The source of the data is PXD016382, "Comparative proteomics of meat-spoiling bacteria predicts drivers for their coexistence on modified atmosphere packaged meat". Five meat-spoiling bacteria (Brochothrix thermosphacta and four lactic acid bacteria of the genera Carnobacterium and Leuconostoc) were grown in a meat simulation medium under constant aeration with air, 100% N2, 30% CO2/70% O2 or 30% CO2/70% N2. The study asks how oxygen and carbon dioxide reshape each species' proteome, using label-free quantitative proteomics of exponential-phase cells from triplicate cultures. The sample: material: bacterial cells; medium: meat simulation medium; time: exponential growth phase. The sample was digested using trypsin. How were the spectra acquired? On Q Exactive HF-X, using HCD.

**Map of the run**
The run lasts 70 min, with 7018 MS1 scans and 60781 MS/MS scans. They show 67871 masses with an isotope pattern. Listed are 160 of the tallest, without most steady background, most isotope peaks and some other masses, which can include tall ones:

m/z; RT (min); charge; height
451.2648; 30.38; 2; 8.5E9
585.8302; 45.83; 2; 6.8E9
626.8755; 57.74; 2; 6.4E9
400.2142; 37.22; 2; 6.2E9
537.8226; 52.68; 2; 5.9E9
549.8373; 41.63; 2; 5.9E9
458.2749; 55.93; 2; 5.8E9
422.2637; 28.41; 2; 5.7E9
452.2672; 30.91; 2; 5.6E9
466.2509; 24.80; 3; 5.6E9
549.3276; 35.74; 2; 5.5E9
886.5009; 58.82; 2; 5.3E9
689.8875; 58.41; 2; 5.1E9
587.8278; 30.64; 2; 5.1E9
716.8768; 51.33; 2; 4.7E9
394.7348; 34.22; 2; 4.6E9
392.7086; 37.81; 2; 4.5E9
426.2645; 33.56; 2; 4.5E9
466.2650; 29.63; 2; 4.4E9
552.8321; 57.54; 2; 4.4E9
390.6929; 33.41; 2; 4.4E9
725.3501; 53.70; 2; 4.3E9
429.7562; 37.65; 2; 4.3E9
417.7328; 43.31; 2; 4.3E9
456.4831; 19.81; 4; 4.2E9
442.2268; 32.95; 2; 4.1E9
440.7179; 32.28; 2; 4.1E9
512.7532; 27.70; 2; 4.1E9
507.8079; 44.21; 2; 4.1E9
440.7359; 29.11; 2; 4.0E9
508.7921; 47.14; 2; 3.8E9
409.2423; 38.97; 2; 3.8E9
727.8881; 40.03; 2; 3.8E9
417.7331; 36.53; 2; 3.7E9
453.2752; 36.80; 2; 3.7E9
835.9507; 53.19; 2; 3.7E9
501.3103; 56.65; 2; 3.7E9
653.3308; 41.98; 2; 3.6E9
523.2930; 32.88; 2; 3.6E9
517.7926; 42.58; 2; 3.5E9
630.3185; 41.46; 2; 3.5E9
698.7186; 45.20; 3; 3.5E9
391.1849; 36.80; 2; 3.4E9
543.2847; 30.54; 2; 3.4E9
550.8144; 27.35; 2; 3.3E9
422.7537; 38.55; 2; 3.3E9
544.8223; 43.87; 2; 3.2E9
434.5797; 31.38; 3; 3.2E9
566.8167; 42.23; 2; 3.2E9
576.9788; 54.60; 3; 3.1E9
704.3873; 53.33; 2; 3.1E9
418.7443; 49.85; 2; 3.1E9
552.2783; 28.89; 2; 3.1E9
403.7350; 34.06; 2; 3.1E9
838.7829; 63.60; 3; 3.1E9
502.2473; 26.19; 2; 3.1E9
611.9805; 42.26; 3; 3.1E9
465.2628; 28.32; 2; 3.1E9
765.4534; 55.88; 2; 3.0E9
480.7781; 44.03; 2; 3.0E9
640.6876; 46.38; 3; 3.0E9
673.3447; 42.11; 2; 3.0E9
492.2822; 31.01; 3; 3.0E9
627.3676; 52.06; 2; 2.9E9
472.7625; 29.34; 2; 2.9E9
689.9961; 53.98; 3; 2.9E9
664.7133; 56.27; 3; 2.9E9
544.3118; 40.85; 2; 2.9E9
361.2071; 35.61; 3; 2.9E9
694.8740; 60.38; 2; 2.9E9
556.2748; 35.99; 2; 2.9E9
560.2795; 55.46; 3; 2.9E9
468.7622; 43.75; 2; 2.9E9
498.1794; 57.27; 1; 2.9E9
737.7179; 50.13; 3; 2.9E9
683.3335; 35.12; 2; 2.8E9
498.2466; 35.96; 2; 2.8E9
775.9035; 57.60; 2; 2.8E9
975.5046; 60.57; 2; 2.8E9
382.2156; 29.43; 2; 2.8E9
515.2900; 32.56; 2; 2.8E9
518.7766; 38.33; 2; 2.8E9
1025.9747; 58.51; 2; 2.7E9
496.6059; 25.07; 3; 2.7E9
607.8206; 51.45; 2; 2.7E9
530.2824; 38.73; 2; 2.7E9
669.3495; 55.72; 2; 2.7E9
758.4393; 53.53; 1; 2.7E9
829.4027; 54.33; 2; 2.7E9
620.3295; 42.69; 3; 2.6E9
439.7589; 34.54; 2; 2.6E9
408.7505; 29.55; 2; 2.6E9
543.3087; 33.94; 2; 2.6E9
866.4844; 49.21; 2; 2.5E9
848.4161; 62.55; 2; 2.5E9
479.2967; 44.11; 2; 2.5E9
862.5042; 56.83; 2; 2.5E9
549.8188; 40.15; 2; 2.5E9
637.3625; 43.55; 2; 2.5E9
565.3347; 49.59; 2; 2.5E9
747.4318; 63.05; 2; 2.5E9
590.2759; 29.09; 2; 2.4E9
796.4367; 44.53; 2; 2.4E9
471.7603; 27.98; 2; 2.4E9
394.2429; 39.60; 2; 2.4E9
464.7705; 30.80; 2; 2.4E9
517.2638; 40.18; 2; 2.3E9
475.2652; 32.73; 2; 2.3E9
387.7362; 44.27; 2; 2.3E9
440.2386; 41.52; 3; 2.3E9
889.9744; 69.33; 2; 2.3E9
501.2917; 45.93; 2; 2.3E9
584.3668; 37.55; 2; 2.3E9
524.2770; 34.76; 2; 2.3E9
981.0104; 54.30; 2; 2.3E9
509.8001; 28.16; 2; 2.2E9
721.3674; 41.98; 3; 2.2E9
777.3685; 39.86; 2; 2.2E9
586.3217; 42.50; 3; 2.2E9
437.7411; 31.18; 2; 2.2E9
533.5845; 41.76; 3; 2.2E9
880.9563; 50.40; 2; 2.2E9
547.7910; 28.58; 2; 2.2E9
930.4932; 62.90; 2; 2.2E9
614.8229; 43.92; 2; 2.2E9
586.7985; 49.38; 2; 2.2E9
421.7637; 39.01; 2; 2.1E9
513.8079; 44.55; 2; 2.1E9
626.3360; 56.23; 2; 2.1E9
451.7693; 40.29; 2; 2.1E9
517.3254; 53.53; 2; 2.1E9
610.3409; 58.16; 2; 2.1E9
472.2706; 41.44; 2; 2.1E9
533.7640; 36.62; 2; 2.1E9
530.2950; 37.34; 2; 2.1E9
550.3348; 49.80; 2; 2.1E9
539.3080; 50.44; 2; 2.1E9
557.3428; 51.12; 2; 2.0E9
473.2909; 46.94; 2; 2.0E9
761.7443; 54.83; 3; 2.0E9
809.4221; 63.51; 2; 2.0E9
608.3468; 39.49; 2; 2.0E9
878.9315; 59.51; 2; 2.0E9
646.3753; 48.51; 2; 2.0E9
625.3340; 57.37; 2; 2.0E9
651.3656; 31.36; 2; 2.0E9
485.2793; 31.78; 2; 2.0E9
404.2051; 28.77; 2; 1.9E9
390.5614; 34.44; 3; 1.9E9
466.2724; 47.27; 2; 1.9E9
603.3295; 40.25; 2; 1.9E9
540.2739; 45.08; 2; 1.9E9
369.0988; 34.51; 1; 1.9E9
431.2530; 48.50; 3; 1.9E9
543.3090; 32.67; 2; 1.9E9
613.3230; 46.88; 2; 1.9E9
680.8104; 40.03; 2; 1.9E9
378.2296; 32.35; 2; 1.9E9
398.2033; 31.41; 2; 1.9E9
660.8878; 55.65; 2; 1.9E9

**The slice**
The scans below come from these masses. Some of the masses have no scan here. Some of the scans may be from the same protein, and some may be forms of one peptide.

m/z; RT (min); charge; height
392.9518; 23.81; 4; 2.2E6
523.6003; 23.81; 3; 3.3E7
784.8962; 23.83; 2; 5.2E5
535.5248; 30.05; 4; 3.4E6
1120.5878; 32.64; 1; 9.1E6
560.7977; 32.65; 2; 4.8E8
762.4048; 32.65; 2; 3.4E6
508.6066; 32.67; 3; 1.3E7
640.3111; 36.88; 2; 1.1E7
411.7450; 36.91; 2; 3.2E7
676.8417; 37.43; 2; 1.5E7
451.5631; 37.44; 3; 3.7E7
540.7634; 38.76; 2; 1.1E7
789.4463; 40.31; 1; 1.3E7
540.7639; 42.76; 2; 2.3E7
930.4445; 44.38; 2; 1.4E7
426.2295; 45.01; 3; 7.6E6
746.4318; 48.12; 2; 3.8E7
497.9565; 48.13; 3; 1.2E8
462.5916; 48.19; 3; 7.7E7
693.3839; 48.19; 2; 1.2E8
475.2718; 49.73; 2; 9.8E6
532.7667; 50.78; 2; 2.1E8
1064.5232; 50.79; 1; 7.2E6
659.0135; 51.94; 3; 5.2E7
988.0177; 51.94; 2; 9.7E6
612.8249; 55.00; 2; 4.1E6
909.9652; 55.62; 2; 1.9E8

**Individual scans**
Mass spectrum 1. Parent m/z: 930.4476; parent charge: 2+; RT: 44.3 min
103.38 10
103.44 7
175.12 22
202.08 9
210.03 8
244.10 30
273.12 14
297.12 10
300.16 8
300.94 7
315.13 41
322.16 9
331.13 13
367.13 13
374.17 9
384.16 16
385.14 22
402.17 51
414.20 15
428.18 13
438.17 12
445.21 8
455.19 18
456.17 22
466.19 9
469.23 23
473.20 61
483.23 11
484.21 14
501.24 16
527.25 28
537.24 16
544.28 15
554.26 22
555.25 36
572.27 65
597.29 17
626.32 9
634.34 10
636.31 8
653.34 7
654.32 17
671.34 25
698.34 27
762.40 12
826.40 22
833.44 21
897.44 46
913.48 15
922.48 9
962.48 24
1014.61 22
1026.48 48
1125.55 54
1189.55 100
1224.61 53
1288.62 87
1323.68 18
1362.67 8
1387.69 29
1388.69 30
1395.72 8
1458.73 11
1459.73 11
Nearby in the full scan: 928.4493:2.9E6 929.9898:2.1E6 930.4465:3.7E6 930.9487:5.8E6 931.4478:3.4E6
Identified fragments: 1189.55 is y9; 1288.62 is y10; 572.27 is b6; 473.20 is b5; 1125.55 is y9-CH4SO; 1224.61 is y10-CH4SO; 402.17 is b4; 1026.48 is y8; 897.44 is y7; 315.13 is int NEA; 555.25 is b6-NH3; 244.10 is int NE; 1388.69 is y11 M+1; 1387.69 is y11; 698.34 is y5; 671.34 is b7; 962.48 is y8-CH4SO; 469.23 is y3; 175.12 is y1; 456.17 is b5-NH3; 554.26 is b6-H2O; 826.40 is y6; 385.14 is b4-NH3; 833.44 is y7-CH4SO; 1323.68 is y11-CH4SO; 455.19 is b5-H2O; 654.32 is b7-NH3; 597.29 is y4; 384.16 is b4-H2O; 414.20 is int NEAV; 544.28 is a6; 273.12 is b3; 331.13 is int SNE; 762.40 is y6-CH4SO; 1459.73 is y12 M+1; 1458.73 is y12; 297.12 is int NEA-H2O; 634.34 is y5-CH4SO; 322.16 is y2; 202.08 is int SN; 374.17 is a4; 445.21 is a5; 300.16 is int EAV; 653.34 is b7-H2O
Sequence: ASNEAVVYEAQTQFM(ox)R (0.99)
Source protein: Dyp-type peroxidase (KII88_06420, A0AB35G0G0)

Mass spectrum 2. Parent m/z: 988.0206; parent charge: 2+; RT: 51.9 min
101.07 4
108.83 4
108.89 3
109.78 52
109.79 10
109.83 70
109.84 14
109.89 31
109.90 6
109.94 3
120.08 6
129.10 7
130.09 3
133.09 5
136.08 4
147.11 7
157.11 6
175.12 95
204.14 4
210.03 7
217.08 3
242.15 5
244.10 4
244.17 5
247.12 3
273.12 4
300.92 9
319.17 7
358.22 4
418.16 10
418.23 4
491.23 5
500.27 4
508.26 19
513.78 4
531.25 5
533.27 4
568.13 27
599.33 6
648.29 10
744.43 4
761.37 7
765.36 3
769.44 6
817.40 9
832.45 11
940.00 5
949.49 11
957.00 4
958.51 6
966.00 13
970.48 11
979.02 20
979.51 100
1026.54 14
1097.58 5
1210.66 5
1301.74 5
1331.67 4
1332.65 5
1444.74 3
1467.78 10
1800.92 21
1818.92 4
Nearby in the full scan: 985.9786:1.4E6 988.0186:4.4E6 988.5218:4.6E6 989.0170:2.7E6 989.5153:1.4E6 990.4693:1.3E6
Identified fragments: 979.51 is precursor-NH3²⁺; 175.12 is y1; 1800.92 is b16; 979.02 is precursor-H2O²⁺; 508.26 is y4; 1026.54 is b9; 949.49 is y8; 1467.78 is b13; 120.08 is immonium F; 599.33 is b5; 769.44 is b7; 157.11 is y1-H2O; 531.25 is y9-NH3²⁺; 1210.66 is b11; 1097.58 is b10; 491.23 is y4-NH3; 242.15 is int IQ; 1818.92 is y16; 500.27 is b4; 273.12 is y2-NH3; 101.07 is immonium Q; 513.78 is b9²⁺; 765.36 is y6
Sequence: RTNQVAVQEAIQEFADR (0.99)
Source protein: Dyp-type peroxidase (KII88_06420, A0AB35G0G0)

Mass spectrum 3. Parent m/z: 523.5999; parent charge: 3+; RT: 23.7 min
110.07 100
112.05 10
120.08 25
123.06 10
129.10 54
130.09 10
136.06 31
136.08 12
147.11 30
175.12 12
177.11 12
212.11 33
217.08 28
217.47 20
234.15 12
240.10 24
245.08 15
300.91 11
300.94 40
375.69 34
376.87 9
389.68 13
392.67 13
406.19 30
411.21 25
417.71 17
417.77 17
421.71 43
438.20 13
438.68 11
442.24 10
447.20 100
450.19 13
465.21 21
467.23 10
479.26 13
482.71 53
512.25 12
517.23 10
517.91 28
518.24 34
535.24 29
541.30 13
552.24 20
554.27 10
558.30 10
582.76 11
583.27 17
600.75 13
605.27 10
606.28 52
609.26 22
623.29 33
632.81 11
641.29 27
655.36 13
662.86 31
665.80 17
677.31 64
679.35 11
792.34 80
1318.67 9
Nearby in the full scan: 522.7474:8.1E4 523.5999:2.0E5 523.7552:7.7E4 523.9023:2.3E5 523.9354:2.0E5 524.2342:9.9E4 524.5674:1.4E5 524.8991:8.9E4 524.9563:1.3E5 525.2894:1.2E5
Identified fragments: 110.07 is immonium H; 129.10 is y1-H2O; 662.86 is y12²⁺; 147.11 is y1; 217.08 is a2; 583.27 is b10²⁺; 245.08 is b2; 541.30 is y10²⁺; 655.36 is y6; 234.15 is y2; 632.81 is b11²⁺; 130.09 is y1-NH3
Sequence: DEDKLQNAHNVASK (0.99)
Source protein: Dyp-type peroxidase (KII88_06420, A0AB35G0G0)

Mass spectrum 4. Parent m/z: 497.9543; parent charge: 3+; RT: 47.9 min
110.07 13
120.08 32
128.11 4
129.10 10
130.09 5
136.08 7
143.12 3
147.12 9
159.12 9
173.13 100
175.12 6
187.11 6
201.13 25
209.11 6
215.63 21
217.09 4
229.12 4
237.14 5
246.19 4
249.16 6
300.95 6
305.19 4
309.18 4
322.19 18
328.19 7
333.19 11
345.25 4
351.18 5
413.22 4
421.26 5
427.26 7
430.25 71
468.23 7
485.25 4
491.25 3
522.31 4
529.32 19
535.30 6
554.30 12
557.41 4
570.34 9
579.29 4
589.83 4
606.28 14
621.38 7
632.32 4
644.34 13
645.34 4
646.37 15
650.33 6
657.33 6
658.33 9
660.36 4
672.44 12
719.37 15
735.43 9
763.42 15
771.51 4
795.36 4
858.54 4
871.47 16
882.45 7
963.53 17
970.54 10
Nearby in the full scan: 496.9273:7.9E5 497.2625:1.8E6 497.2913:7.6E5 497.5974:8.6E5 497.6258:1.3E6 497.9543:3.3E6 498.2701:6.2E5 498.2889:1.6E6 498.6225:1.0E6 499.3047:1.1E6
Identified fragments: 173.13 is a2; 430.25 is y4; 201.13 is b2; 215.63 is y4²⁺; 529.32 is y5; 322.19 is int LAH; 963.53 is b9; 871.47 is y8; 646.37 is y12²⁺; 644.34 is y6; 110.07 is immonium H; 554.30 is y10²⁺; 333.19 is y3; 970.54 is y9; 735.43 is b7; 621.38 is b6; 328.19 is int IDV; 209.11 is int AH; 175.12 is y1; 237.14 is int HV; 421.26 is int LAHV; 229.12 is int ID; 522.31 is b5; 413.22 is y4-NH3; 589.83 is y11²⁺
Sequence: SILAHVNIDVPTGR (0.99)
Source protein: ATP-binding cassette domain-containing protein (KII88_09520, A0AB35G1V7)

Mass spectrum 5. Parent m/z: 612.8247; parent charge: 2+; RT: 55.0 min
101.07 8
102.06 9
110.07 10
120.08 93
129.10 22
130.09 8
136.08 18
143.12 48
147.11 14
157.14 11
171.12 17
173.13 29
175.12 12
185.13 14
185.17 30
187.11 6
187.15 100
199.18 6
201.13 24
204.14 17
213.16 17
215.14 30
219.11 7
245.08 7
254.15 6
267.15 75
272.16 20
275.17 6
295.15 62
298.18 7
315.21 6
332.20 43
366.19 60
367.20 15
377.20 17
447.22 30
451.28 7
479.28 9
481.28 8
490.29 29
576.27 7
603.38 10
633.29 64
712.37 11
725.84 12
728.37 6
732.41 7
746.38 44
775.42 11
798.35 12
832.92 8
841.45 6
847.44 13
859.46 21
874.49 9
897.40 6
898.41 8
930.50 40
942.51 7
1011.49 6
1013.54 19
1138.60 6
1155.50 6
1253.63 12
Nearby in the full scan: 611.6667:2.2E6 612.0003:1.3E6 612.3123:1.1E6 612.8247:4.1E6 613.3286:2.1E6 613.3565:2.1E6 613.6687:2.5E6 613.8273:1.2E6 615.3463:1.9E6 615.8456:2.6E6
Identified fragments: 120.08 is immonium F; 267.15 is a2; 633.29 is y7; 295.15 is b2; 366.19 is b3; 143.12 is int LG-CO; 746.38 is y8; 332.20 is y4; 930.50 is y10; 447.22 is y5; 129.10 is y1-H2O; 859.46 is y9; 171.12 is int LG; 204.14 is y2; 185.13 is int AL; 147.11 is y1; 157.14 is int AL-CO; 102.06 is immonium E; 479.28 is b4; 130.09 is y1-NH3; 576.27 is y6; 451.28 is a4; 219.11 is int FA; 245.08 is int EN(deam); 728.37 is y8-H2O; 841.45 is y9-H2O; 187.11 is y2-NH3; 275.17 is y3
Sequence: FFALLGEN(deam)GAGK (0.99)
Source protein: ATP-binding cassette domain-containing protein (KII88_09520, A0AB35G1V7)

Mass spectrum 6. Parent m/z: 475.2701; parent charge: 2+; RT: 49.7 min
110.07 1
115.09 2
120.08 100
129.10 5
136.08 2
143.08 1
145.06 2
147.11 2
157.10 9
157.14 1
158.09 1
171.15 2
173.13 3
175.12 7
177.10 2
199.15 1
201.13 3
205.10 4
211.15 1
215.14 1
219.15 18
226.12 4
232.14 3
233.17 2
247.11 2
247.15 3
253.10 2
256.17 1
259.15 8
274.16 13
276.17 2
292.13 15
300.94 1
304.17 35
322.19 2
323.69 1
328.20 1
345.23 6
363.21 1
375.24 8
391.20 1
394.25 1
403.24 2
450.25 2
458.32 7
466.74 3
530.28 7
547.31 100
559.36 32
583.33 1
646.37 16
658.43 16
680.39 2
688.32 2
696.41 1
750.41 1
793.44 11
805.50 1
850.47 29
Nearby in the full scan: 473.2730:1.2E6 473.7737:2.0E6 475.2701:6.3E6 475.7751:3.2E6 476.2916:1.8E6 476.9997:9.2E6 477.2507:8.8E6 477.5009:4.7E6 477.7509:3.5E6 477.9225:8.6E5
Identified fragments: 547.31 is y4; 120.08 is immonium F; 304.17 is b3; 850.47 is y7; 219.15 is int FV-CO; 646.37 is y5; 274.16 is y4²⁺; 793.44 is y6; 157.10 is b2; 375.24 is a4; 175.12 is y1; 530.28 is y4-NH3; 129.10 is a2; 226.12 is int PQ; 205.10 is int GF; 247.15 is int FV; 450.25 is y3; 177.10 is int GF-CO; 276.17 is a3; 403.24 is b4; 322.19 is y2; 158.09 is y1-NH3; 323.69 is y5²⁺
Sequence: VGFVPQFR (0.90)
Source protein: ATP-binding cassette domain-containing protein (KII88_09520, A0AB35G1V7)

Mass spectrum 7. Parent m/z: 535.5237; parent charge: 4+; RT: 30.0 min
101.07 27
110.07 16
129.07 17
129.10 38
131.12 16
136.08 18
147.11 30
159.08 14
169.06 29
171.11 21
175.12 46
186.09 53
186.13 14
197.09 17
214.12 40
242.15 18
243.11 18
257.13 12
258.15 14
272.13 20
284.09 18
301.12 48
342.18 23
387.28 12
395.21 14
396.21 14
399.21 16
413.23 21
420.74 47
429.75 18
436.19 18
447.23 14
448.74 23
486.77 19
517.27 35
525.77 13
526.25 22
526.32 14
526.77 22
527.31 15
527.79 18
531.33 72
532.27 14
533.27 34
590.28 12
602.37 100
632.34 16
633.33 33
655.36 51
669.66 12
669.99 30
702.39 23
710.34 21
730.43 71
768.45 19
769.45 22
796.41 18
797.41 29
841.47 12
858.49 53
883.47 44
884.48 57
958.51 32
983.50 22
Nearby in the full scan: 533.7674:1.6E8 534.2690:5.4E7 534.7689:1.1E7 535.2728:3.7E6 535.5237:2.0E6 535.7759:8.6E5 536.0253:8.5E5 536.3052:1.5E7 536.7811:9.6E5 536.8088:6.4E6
Identified fragments: no assignments
Sequence: no confident match

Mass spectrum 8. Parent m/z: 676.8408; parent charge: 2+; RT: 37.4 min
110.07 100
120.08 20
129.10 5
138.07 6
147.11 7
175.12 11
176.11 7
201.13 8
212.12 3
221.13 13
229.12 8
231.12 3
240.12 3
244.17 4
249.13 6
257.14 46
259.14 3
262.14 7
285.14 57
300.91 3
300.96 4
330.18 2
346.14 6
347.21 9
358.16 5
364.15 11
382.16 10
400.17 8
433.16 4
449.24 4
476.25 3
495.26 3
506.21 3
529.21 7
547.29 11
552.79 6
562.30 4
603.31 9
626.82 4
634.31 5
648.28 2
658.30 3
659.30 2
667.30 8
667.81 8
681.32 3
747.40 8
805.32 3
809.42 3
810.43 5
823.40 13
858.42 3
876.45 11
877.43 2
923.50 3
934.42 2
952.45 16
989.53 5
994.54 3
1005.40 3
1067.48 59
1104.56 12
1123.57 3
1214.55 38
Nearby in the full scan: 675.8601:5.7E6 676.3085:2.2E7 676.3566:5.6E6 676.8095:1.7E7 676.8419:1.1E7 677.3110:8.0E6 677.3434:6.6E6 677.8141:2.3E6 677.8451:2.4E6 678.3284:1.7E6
Identified fragments: 120.08 is immonium F; 221.13 is a2; 1104.56 is y9; 876.45 is y7; 364.15 is b3; 603.31 is y10²⁺; 747.40 is y6; 262.14 is y2; 147.11 is y1; 249.13 is b2; 552.79 is y9²⁺; 346.14 is b3-H2O; 129.10 is y1-H2O; 358.16 is int DIE; 634.31 is y5; 989.53 is y8; 506.21 is y4; 495.26 is y8²⁺; 858.42 is y7-H2O; 231.12 is b2-H2O
Sequence: FTDIELKDEDK (0.99)
Source protein: Dyp-type peroxidase (KII88_06420, A0AB35G0G0)
Probable second peptide in the scan: HFDEFEAEATR [z=2] - 175.12 is y1; 285.14 is b2; 347.21 is y3; 400.17 is b3; 476.25 is y4; 529.21 is b4; 547.29 is y5; 823.40 is y7; 952.45 is y8; 1067.48 is y9; 1214.55 is y10

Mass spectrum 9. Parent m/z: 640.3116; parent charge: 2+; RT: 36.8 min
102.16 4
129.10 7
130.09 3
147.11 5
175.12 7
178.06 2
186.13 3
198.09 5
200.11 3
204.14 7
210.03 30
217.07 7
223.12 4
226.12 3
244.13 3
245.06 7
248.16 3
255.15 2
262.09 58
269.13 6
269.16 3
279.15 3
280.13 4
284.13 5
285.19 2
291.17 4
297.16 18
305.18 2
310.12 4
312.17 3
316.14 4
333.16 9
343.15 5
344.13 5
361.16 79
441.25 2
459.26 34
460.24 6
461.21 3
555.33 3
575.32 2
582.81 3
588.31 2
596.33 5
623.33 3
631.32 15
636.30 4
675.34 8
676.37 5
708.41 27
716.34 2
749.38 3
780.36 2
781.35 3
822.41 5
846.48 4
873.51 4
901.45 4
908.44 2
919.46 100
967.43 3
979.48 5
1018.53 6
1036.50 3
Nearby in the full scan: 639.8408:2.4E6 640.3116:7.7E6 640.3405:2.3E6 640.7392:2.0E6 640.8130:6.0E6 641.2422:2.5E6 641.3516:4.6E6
Identified fragments: 919.46 is y9; 361.16 is b3; 262.09 is b2; 459.26 is y5; 297.16 is b3-CH4SO; 333.16 is a3; 675.34 is y7; 129.10 is y1-H2O; 245.06 is b2-NH3; 204.14 is y2; 1018.53 is y10; 198.09 is b2-CH4SO; 147.11 is y1; 822.41 is y8; 343.15 is b3-H2O; 344.13 is b3-NH3; 291.17 is y3; 901.45 is y9-H2O; 461.21 is int PFSE; 130.09 is y1-NH3; 186.13 is y2-H2O; 588.31 is y6; 441.25 is y5-H2O
Sequence: M(ox)NVPFSEPASGK (0.99)
Source protein: Dyp-type peroxidase (KII88_06420, A0AB35G0G0)

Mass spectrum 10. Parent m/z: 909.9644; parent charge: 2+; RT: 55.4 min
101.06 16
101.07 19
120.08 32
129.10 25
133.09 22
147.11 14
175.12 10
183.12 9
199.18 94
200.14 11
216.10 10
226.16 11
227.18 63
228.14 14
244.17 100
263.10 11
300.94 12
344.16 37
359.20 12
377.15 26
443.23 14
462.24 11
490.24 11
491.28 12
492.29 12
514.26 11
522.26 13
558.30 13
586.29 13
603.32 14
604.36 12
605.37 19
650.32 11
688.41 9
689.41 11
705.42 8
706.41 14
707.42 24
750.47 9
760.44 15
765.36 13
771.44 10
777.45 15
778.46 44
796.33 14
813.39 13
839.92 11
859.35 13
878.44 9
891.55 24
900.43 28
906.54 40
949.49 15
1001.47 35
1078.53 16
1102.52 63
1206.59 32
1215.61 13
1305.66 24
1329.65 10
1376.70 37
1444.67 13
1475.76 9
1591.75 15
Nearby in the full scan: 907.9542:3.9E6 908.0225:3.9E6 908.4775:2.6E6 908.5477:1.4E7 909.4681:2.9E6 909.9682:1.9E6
Compared with scan 2, the neutral mass is about 156.11 Da lighter. Shared peaks include that scan's y1, y6 and y8. Shifted by that mass: scan 2's b4 to 344.16 (b3 here).
Identified fragments: 1376.70 is y12; 344.16 is b3; 120.08 is immonium F; 1206.59 is y10; 1305.66 is y11; 101.07 is immonium Q; 1078.53 is y9; 949.49 is y8; 443.23 is b4; 765.36 is y6; 514.26 is b5; 490.24 is y4-H2O; 216.10 is b2; 175.12 is y1; 878.44 is y7; 1475.76 is y13
Sequence: TNQVAVQEAIQEFADR (0.99)
Source protein: Dyp-type peroxidase (KII88_06420, A0AB35G0G0)
Probable second peptide in the scan: LIFDNLTTSYQYDPK [z=2] - 147.11 is y1; 227.18 is b2; 244.17 is y2; 359.20 is y3; 522.26 is y4; 603.32 is b5; 650.32 is y5; 813.39 is y6; 900.43 is y7; 1001.47 is y8; 1102.52 is y9; 1215.61 is y10; 1329.65 is y11; 1444.67 is y12; 1591.75 is y13

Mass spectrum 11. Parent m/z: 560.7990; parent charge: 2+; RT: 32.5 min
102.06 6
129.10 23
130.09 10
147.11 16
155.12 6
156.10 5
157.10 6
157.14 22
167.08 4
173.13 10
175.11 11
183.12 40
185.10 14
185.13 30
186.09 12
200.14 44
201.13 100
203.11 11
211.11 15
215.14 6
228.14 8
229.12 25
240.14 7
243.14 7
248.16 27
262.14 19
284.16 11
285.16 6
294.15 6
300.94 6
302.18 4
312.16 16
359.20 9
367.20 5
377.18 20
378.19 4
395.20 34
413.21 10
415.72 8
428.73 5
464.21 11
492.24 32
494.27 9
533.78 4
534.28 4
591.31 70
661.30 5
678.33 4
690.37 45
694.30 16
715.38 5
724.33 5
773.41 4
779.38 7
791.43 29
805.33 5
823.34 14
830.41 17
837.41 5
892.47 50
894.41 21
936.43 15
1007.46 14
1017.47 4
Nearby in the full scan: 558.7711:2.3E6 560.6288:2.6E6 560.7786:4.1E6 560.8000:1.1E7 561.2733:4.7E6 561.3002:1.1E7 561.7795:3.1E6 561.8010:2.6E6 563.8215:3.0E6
Identified fragments: 201.13 is a2; 591.31 is y5; 892.47 is y8; 690.37 is y6; 492.24 is y4; 791.43 is y7; 248.16 is y2; 229.12 is b2; 129.10 is y1-H2O; 147.11 is y1; 312.16 is b3-H2O; 211.11 is b2-H2O; 185.10 is int TT-H2O; 203.11 is int TT; 175.11 is int TT-CO; 130.09 is y1-NH3; 413.21 is b4-H2O; 359.20 is y3-H2O; 102.06 is a1; 773.41 is y7-H2O; 302.18 is a3
Sequence: EVTTVVDETK (0.99)
Source protein: Dyp-type peroxidase (KII88_06420, A0AB35G0G0)

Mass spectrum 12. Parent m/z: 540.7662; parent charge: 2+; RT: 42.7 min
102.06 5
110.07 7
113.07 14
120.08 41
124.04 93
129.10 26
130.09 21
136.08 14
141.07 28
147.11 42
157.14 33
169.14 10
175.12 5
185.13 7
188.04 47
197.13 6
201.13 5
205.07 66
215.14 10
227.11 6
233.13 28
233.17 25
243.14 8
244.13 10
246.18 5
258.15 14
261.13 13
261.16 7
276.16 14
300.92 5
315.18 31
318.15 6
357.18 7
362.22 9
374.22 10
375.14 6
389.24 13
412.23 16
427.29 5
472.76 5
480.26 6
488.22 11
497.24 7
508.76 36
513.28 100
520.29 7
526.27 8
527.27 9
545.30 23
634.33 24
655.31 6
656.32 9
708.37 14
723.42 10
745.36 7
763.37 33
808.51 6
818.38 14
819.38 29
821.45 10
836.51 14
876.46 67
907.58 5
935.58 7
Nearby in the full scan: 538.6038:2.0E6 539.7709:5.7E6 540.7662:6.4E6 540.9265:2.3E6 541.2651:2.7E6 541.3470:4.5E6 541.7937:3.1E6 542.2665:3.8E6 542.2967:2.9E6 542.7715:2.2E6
Identified fragments: 876.46 is y7; 205.07 is b2; 147.11 is y1; 508.76 is precursor-CH4SO²⁺; 763.37 is y6; 141.07 is b2-CH4SO; 129.10 is y1-H2O; 634.33 is y5; 130.09 is y1-NH3; 258.15 is y2-H2O; 276.16 is y2; 389.24 is y3; 488.22 is int LENM; 357.18 is int LEN; 497.24 is b5-CH4SO; 745.36 is y6-H2O; 520.29 is y4; 318.15 is b3; 375.14 is int ENM; 102.06 is immonium E
Sequence: GM(ox)LENMLEK (0.99)
Source protein: Dyp-type peroxidase (KII88_06420, A0AB35G0G0)
Probable second peptide in the scan: M(ox)LLYPSVDK [z=2] - 261.13 is b2; 374.22 is b3; 545.30 is y5; 708.37 is y6; 821.45 is y7

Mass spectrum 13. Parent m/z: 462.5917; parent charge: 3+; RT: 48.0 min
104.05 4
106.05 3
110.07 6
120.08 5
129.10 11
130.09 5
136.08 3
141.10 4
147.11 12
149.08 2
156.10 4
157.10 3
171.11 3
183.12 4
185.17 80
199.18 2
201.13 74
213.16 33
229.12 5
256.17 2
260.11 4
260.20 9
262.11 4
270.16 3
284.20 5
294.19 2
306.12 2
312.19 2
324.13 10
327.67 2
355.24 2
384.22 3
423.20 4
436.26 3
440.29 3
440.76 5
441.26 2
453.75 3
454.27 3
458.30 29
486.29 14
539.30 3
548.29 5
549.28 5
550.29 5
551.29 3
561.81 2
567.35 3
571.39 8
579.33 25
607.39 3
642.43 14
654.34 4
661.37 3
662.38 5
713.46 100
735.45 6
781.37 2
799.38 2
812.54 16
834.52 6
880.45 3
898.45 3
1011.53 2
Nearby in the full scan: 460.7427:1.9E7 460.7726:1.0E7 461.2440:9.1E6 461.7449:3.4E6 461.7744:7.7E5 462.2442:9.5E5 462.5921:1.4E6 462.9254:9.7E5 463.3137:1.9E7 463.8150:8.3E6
Identified fragments: 201.13 is a2; 579.33 is y10²⁺; 486.29 is y8²⁺; 147.11 is y1; 129.10 is y1-H2O; 324.13 is int GEH; 260.20 is y2; 735.45 is y6; 110.07 is immonium H; 834.52 is y7; 130.09 is y1-NH3; 229.12 is b2; 120.08 is immonium F; 423.20 is int GEHV; 607.39 is y5; 306.12 is int GEH-H2O
Sequence: DIGEHVQFTVLK (0.99)
Source protein: Dyp-type peroxidase (KII88_06420, A0AB35G0G0)

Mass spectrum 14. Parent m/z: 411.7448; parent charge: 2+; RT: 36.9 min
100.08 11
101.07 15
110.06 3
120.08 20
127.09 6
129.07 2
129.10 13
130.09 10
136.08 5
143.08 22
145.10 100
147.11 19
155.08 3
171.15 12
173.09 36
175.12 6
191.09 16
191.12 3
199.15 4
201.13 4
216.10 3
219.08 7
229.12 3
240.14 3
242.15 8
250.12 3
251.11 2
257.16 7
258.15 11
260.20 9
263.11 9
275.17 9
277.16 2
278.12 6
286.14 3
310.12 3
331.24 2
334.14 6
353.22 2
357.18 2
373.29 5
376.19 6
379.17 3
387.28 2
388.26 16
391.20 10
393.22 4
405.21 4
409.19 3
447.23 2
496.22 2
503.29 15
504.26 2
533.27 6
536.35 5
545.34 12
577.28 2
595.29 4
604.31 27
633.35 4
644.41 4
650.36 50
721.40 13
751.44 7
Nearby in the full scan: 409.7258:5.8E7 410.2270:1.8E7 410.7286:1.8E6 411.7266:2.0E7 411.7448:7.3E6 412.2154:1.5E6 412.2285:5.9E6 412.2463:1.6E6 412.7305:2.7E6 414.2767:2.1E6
Identified fragments: 145.10 is a2; 173.09 is b2; 147.11 is y1; 129.10 is y1-H2O; 391.20 is int NYL; 130.09 is y1-NH3; 260.20 is y2; 751.44 is y6; 373.29 is y3; 536.35 is y4; 136.08 is immonium Y; 379.17 is int TNY; 155.08 is b2-H2O
Sequence: ATNYLIK (0.90)
Probable second peptide in the scan: TAFDLQK [z=2] - 275.17 is y2; 388.26 is y3; 503.29 is y4; 650.36 is y5; 721.40 is y6

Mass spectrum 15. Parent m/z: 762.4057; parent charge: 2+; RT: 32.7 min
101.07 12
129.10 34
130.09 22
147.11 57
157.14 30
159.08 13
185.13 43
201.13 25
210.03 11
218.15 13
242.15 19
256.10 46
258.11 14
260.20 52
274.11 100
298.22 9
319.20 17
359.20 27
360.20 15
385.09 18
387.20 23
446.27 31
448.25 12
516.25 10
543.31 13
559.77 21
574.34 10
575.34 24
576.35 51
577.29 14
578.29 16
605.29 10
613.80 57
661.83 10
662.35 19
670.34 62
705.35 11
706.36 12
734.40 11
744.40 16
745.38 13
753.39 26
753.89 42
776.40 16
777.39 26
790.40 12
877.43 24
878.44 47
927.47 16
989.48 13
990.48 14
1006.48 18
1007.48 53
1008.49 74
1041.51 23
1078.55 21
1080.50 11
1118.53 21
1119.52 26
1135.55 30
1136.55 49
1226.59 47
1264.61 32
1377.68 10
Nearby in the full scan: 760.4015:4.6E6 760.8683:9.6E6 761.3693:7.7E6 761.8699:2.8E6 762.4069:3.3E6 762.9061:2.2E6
Identified fragments: 670.34 is y12²⁺; 147.11 is y1; 613.80 is y11²⁺; 260.20 is y2; 1226.59 is y11; 185.13 is b2; 753.89 is precursor-NH3²⁺; 129.10 is y1-H2O; 1264.61 is b12; 446.27 is y4; 157.14 is a2; 753.39 is precursor-H2O²⁺; 387.20 is y7-NH3²⁺; 1041.51 is y9; 130.09 is y1-NH3; 1078.55 is b10; 1118.53 is b11-NH3; 559.77 is b11-NH3²⁺; 662.35 is y6; 927.47 is y8; 790.40 is y7; 101.07 is immonium Q; 734.40 is b7; 661.83 is y12-NH3²⁺; 605.29 is y11-NH3²⁺; 1377.68 is b13; 298.22 is b3
Sequence: ALIGQNHQTDGELK (0.99)
Source protein: ATP-binding cassette domain-containing protein (KII88_09520, A0AB35G1V7)
Probable second peptide in the scan: ASDLQETAQEETAK [z=2] - 159.08 is b2; 218.15 is y2; 274.11 is b3; 319.20 is y3; 448.25 is y4; 577.29 is y5; 705.35 is y6; 877.43 is y8; 1006.48 is y9

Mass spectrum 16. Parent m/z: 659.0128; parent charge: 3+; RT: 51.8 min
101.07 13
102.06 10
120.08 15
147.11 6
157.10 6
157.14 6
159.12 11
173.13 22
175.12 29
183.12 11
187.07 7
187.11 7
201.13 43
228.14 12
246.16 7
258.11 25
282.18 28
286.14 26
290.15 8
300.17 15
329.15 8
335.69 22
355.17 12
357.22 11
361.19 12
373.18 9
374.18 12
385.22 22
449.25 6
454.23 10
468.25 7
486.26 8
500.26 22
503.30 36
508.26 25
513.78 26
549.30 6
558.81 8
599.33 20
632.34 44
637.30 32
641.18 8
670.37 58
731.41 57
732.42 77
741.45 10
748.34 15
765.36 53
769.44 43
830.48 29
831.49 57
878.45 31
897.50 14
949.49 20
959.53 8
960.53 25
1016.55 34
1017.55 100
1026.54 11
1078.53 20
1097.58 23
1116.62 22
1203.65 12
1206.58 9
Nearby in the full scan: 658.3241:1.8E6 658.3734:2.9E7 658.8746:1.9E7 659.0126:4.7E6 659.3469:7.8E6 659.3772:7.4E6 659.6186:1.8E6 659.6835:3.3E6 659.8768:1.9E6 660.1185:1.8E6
The same neutral mass as scan 2, at another charge and at about the same time. Recurring here: scan 2's b7, b9, b9²⁺, b10, y1, y4, y6 and y8.
Identified fragments: 670.37 is b6; 765.36 is y6; 769.44 is b7; 637.30 is y5; 878.45 is y7; 175.12 is y1; 513.78 is b9²⁺; 258.11 is int QE; 508.26 is y4; 1097.58 is b10; 335.69 is b6²⁺; 500.26 is b4; 599.33 is b5; 1078.53 is y9; 949.49 is y8; 120.08 is immonium F; 300.17 is b5²⁺; 748.34 is y6-NH3; 897.50 is b8; 101.07 is immonium Q; 374.18 is y6-H2O²⁺; 228.14 is int QV; 361.19 is y3; 1026.54 is b9; 741.45 is a7; 102.06 is immonium E; 1206.58 is y10; 329.15 is int QEA; 290.15 is y2; 187.07 is int AD; 449.25 is b8²⁺; 549.30 is b10²⁺
Sequence: RTNQVAVQEAIQEFADR (0.99)
Source protein: Dyp-type peroxidase (KII88_06420, A0AB35G0G0)
Probable second peptide in the scan: LSVGEVVEGTVAR [z=2] - 201.13 is b2; 246.16 is y2; 486.26 is b5; 503.30 is y5; 632.34 is y6; 731.41 is y7; 830.48 is y8; 959.53 is y9; 1016.55 is y10

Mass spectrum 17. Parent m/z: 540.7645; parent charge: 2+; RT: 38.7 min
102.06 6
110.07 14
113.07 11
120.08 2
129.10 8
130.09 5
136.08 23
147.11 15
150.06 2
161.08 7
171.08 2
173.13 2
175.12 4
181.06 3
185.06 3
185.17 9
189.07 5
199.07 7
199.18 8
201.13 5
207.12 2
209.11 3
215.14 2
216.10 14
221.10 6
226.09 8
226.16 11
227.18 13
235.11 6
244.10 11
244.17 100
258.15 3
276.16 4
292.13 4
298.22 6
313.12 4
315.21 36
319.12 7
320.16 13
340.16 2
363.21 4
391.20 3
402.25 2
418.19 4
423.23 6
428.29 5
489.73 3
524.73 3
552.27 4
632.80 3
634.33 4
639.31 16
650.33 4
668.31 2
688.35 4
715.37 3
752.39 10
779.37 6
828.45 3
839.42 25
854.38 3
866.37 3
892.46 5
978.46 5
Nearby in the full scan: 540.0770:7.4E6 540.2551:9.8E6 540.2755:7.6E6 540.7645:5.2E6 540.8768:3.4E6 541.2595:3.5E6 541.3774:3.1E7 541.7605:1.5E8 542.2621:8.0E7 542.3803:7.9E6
Identified fragments: 147.11 is y1; 129.10 is y1-H2O; 161.08 is a2; 102.06 is immonium E; 779.37 is y6; 892.46 is y7; 189.07 is b2; 130.09 is y1-NH3; 276.16 is y2; 650.33 is y5; 828.45 is y7-CH4SO; 715.37 is y6-CH4SO; 258.15 is y2-H2O
Sequence: GMLENM(ox)LEK (0.90)
Source protein: Dyp-type peroxidase (KII88_06420, A0AB35G0G0)
Probable second peptide in the scan: NESLSEFEK [z=2] - 244.10 is b2; 423.23 is y3; 552.27 is y4; 639.31 is y5; 752.39 is y6; 839.42 is y7

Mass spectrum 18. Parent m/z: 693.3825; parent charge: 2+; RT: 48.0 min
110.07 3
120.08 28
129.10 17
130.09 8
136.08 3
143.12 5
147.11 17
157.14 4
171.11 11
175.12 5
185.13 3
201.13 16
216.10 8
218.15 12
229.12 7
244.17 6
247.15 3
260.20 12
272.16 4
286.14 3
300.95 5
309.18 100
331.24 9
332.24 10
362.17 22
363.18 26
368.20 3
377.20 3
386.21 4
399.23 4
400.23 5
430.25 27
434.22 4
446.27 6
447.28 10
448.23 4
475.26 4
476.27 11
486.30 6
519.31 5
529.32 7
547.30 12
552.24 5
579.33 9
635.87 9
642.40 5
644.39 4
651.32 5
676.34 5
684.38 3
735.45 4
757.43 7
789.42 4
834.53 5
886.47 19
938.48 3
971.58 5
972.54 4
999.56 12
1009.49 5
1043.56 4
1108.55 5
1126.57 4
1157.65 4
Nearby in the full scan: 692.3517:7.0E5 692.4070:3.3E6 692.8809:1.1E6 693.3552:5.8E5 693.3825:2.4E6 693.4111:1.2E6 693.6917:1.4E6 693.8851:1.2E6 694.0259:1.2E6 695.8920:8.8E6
Same neutral mass as scan 13, in a different charge state and at about the same time. The peaks in common include that scan's b2, y1, y2, y6, y8²⁺ and y10²⁺.
Identified fragments: 120.08 is immonium F; 147.11 is y1; 129.10 is y1-H2O; 201.13 is a2; 260.20 is y2; 579.33 is y10²⁺; 635.87 is y11²⁺; 130.09 is y1-NH3; 229.12 is b2; 486.30 is y8²⁺; 971.58 is y8; 651.32 is b6; 1108.55 is b10-H2O; 1009.49 is b9-H2O; 735.45 is y6; 1157.65 is y10; 1126.57 is b10; 286.14 is b3; 110.07 is immonium H; 684.38 is precursor-H2O²⁺
Sequence: DIGEHVQFTVLK (0.99)
Source protein: Dyp-type peroxidase (KII88_06420, A0AB35G0G0)

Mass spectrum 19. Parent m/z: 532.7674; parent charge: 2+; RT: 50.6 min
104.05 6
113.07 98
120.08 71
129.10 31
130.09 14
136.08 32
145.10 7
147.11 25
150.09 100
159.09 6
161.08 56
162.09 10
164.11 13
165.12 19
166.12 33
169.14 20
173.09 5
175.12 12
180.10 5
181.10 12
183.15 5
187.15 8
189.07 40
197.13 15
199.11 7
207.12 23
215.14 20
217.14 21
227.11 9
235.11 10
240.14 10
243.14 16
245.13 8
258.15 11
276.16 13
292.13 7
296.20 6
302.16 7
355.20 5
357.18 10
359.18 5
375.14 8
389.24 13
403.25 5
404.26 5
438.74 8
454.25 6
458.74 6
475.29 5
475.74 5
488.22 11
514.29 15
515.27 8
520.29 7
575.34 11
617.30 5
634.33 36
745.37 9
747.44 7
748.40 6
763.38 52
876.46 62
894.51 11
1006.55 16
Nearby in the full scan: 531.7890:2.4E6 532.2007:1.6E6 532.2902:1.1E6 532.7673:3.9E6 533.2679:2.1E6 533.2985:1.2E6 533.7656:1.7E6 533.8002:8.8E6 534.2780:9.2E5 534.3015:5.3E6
Relative to scan 17, this peptide measures about 15.99 Da lighter. The peaks in common include that scan's b2, y1 and y2. Moved by the same mass: that scan's y5 to 634.33, y6 to 763.38, y7 to 876.46.
Identified fragments: 876.46 is y7; 161.08 is a2; 763.38 is y6; 189.07 is b2; 634.33 is y5; 129.10 is y1-H2O; 147.11 is y1; 130.09 is y1-NH3; 389.24 is y3; 276.16 is y2; 258.15 is y2-H2O; 488.22 is int MLEN; 357.18 is int LEN; 745.37 is y6-H2O; 438.74 is y7²⁺; 375.14 is int ENM; 520.29 is y4; 302.16 is b3; 104.05 is immonium M; 359.18 is int NML
Sequence: GMLENMLEK (0.99)
Source protein: Dyp-type peroxidase (KII88_06420, A0AB35G0G0)

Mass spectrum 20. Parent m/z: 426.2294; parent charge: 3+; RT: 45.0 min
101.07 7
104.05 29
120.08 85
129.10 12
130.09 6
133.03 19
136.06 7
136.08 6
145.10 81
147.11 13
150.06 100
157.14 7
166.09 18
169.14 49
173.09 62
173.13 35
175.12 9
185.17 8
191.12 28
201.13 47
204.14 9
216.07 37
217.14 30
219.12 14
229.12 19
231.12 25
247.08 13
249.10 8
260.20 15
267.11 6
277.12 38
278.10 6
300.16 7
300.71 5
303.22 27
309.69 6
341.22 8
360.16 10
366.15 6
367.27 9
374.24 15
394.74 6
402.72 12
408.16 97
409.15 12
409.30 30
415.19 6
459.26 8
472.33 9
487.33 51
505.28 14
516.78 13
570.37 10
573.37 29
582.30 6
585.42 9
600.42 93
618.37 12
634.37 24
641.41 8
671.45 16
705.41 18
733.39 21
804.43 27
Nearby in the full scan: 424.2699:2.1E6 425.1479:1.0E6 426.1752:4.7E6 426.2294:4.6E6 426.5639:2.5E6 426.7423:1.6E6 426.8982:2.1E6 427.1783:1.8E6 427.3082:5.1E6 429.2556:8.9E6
Identified fragments: 217.14 is a2; 104.05 is immonium M; 804.43 is y7; 303.22 is y2; 733.39 is y6; 505.28 is y4; 516.78 is y9²⁺; 402.72 is y7²⁺; 618.37 is y5; 360.16 is b3; 175.12 is y1; 459.26 is y8²⁺; 582.30 is y10²⁺; 309.69 is y5²⁺
Sequence: LMDLADISDKR (0.99)
Source protein: ATP-binding cassette domain-containing protein (KII88_09520, A0AB35G1V7)
Probable second peptide in the scan: FAM(ox)IGLGK [z=2] - 147.11 is y1; 204.14 is y2; 219.12 is b2; 366.15 is b3; 374.24 is y4; 487.33 is y5; 634.37 is y6; 705.41 is y7

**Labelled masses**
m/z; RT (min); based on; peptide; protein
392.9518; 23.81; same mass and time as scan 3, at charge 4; DEDKLQNAHNVASK; Dyp-type peroxidase (A0AB35G0G0)
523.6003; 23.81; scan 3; DEDKLQNAHNVASK; Dyp-type peroxidase (A0AB35G0G0)
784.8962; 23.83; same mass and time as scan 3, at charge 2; DEDKLQNAHNVASK; Dyp-type peroxidase (A0AB35G0G0)
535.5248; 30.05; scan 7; unknown; -
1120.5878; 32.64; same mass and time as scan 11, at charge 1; EVTTVVDETK; Dyp-type peroxidase (A0AB35G0G0)
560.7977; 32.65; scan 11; EVTTVVDETK; Dyp-type peroxidase (A0AB35G0G0)
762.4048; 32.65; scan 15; ALIGQNHQTDGELK; ATP-binding cassette domain-containing protein (A0AB35G1V7)
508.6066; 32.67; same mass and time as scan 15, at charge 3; ALIGQNHQTDGELK; ATP-binding cassette domain-containing protein (A0AB35G1V7)
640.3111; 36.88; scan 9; M(ox)NVPFSEPASGK; Dyp-type peroxidase (A0AB35G0G0)
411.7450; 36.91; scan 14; ATNYLIK; -
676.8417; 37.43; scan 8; FTDIELKDEDK; Dyp-type peroxidase (A0AB35G0G0)
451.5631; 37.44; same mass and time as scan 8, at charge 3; FTDIELKDEDK; Dyp-type peroxidase (A0AB35G0G0)
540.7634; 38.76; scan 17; GMLENM(ox)LEK; Dyp-type peroxidase (A0AB35G0G0)
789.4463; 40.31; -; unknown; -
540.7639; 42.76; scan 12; GM(ox)LENMLEK; Dyp-type peroxidase (A0AB35G0G0)
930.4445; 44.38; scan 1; ASNEAVVYEAQTQFM(ox)R; Dyp-type peroxidase (A0AB35G0G0)
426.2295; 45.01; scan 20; LMDLADISDKR; ATP-binding cassette domain-containing protein (A0AB35G1V7)
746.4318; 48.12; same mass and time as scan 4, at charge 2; SILAHVNIDVPTGR; ATP-binding cassette domain-containing protein (A0AB35G1V7)
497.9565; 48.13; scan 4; SILAHVNIDVPTGR; ATP-binding cassette domain-containing protein (A0AB35G1V7)
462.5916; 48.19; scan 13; DIGEHVQFTVLK; Dyp-type peroxidase (A0AB35G0G0)
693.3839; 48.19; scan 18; DIGEHVQFTVLK; Dyp-type peroxidase (A0AB35G0G0)
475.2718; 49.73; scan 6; VGFVPQFR; ATP-binding cassette domain-containing protein (A0AB35G1V7)
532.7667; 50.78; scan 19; GMLENMLEK; Dyp-type peroxidase (A0AB35G0G0)
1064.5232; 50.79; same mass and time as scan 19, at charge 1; GMLENMLEK; Dyp-type peroxidase (A0AB35G0G0)
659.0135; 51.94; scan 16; RTNQVAVQEAIQEFADR; Dyp-type peroxidase (A0AB35G0G0)
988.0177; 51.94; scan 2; RTNQVAVQEAIQEFADR; Dyp-type peroxidase (A0AB35G0G0)
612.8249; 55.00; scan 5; FFALLGEN(deam)GAGK; ATP-binding cassette domain-containing protein (A0AB35G1V7)
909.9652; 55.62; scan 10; TNQVAVQEAIQEFADR; Dyp-type peroxidase (A0AB35G0G0)

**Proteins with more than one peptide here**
- Scans 1, 2, 3, 8, 9, 10, 11, 12, 13, 16, 17, 18 and 19: 9 peptides of Dyp-type peroxidase (KII88_06420, A0AB35G0G0). These scans cover residues 14-25, 28-44, 114-129, 133-142, 215-235, 248-259 and 276-284 of its 318 residues.
- Scans 4, 5, 6, 15 and 20: 5 peptides of ATP-binding cassette domain-containing protein (KII88_09520, A0AB35G1V7). These scans cover residues 17-42, 48-61, 67-74 and 114-124 of its 233 residues.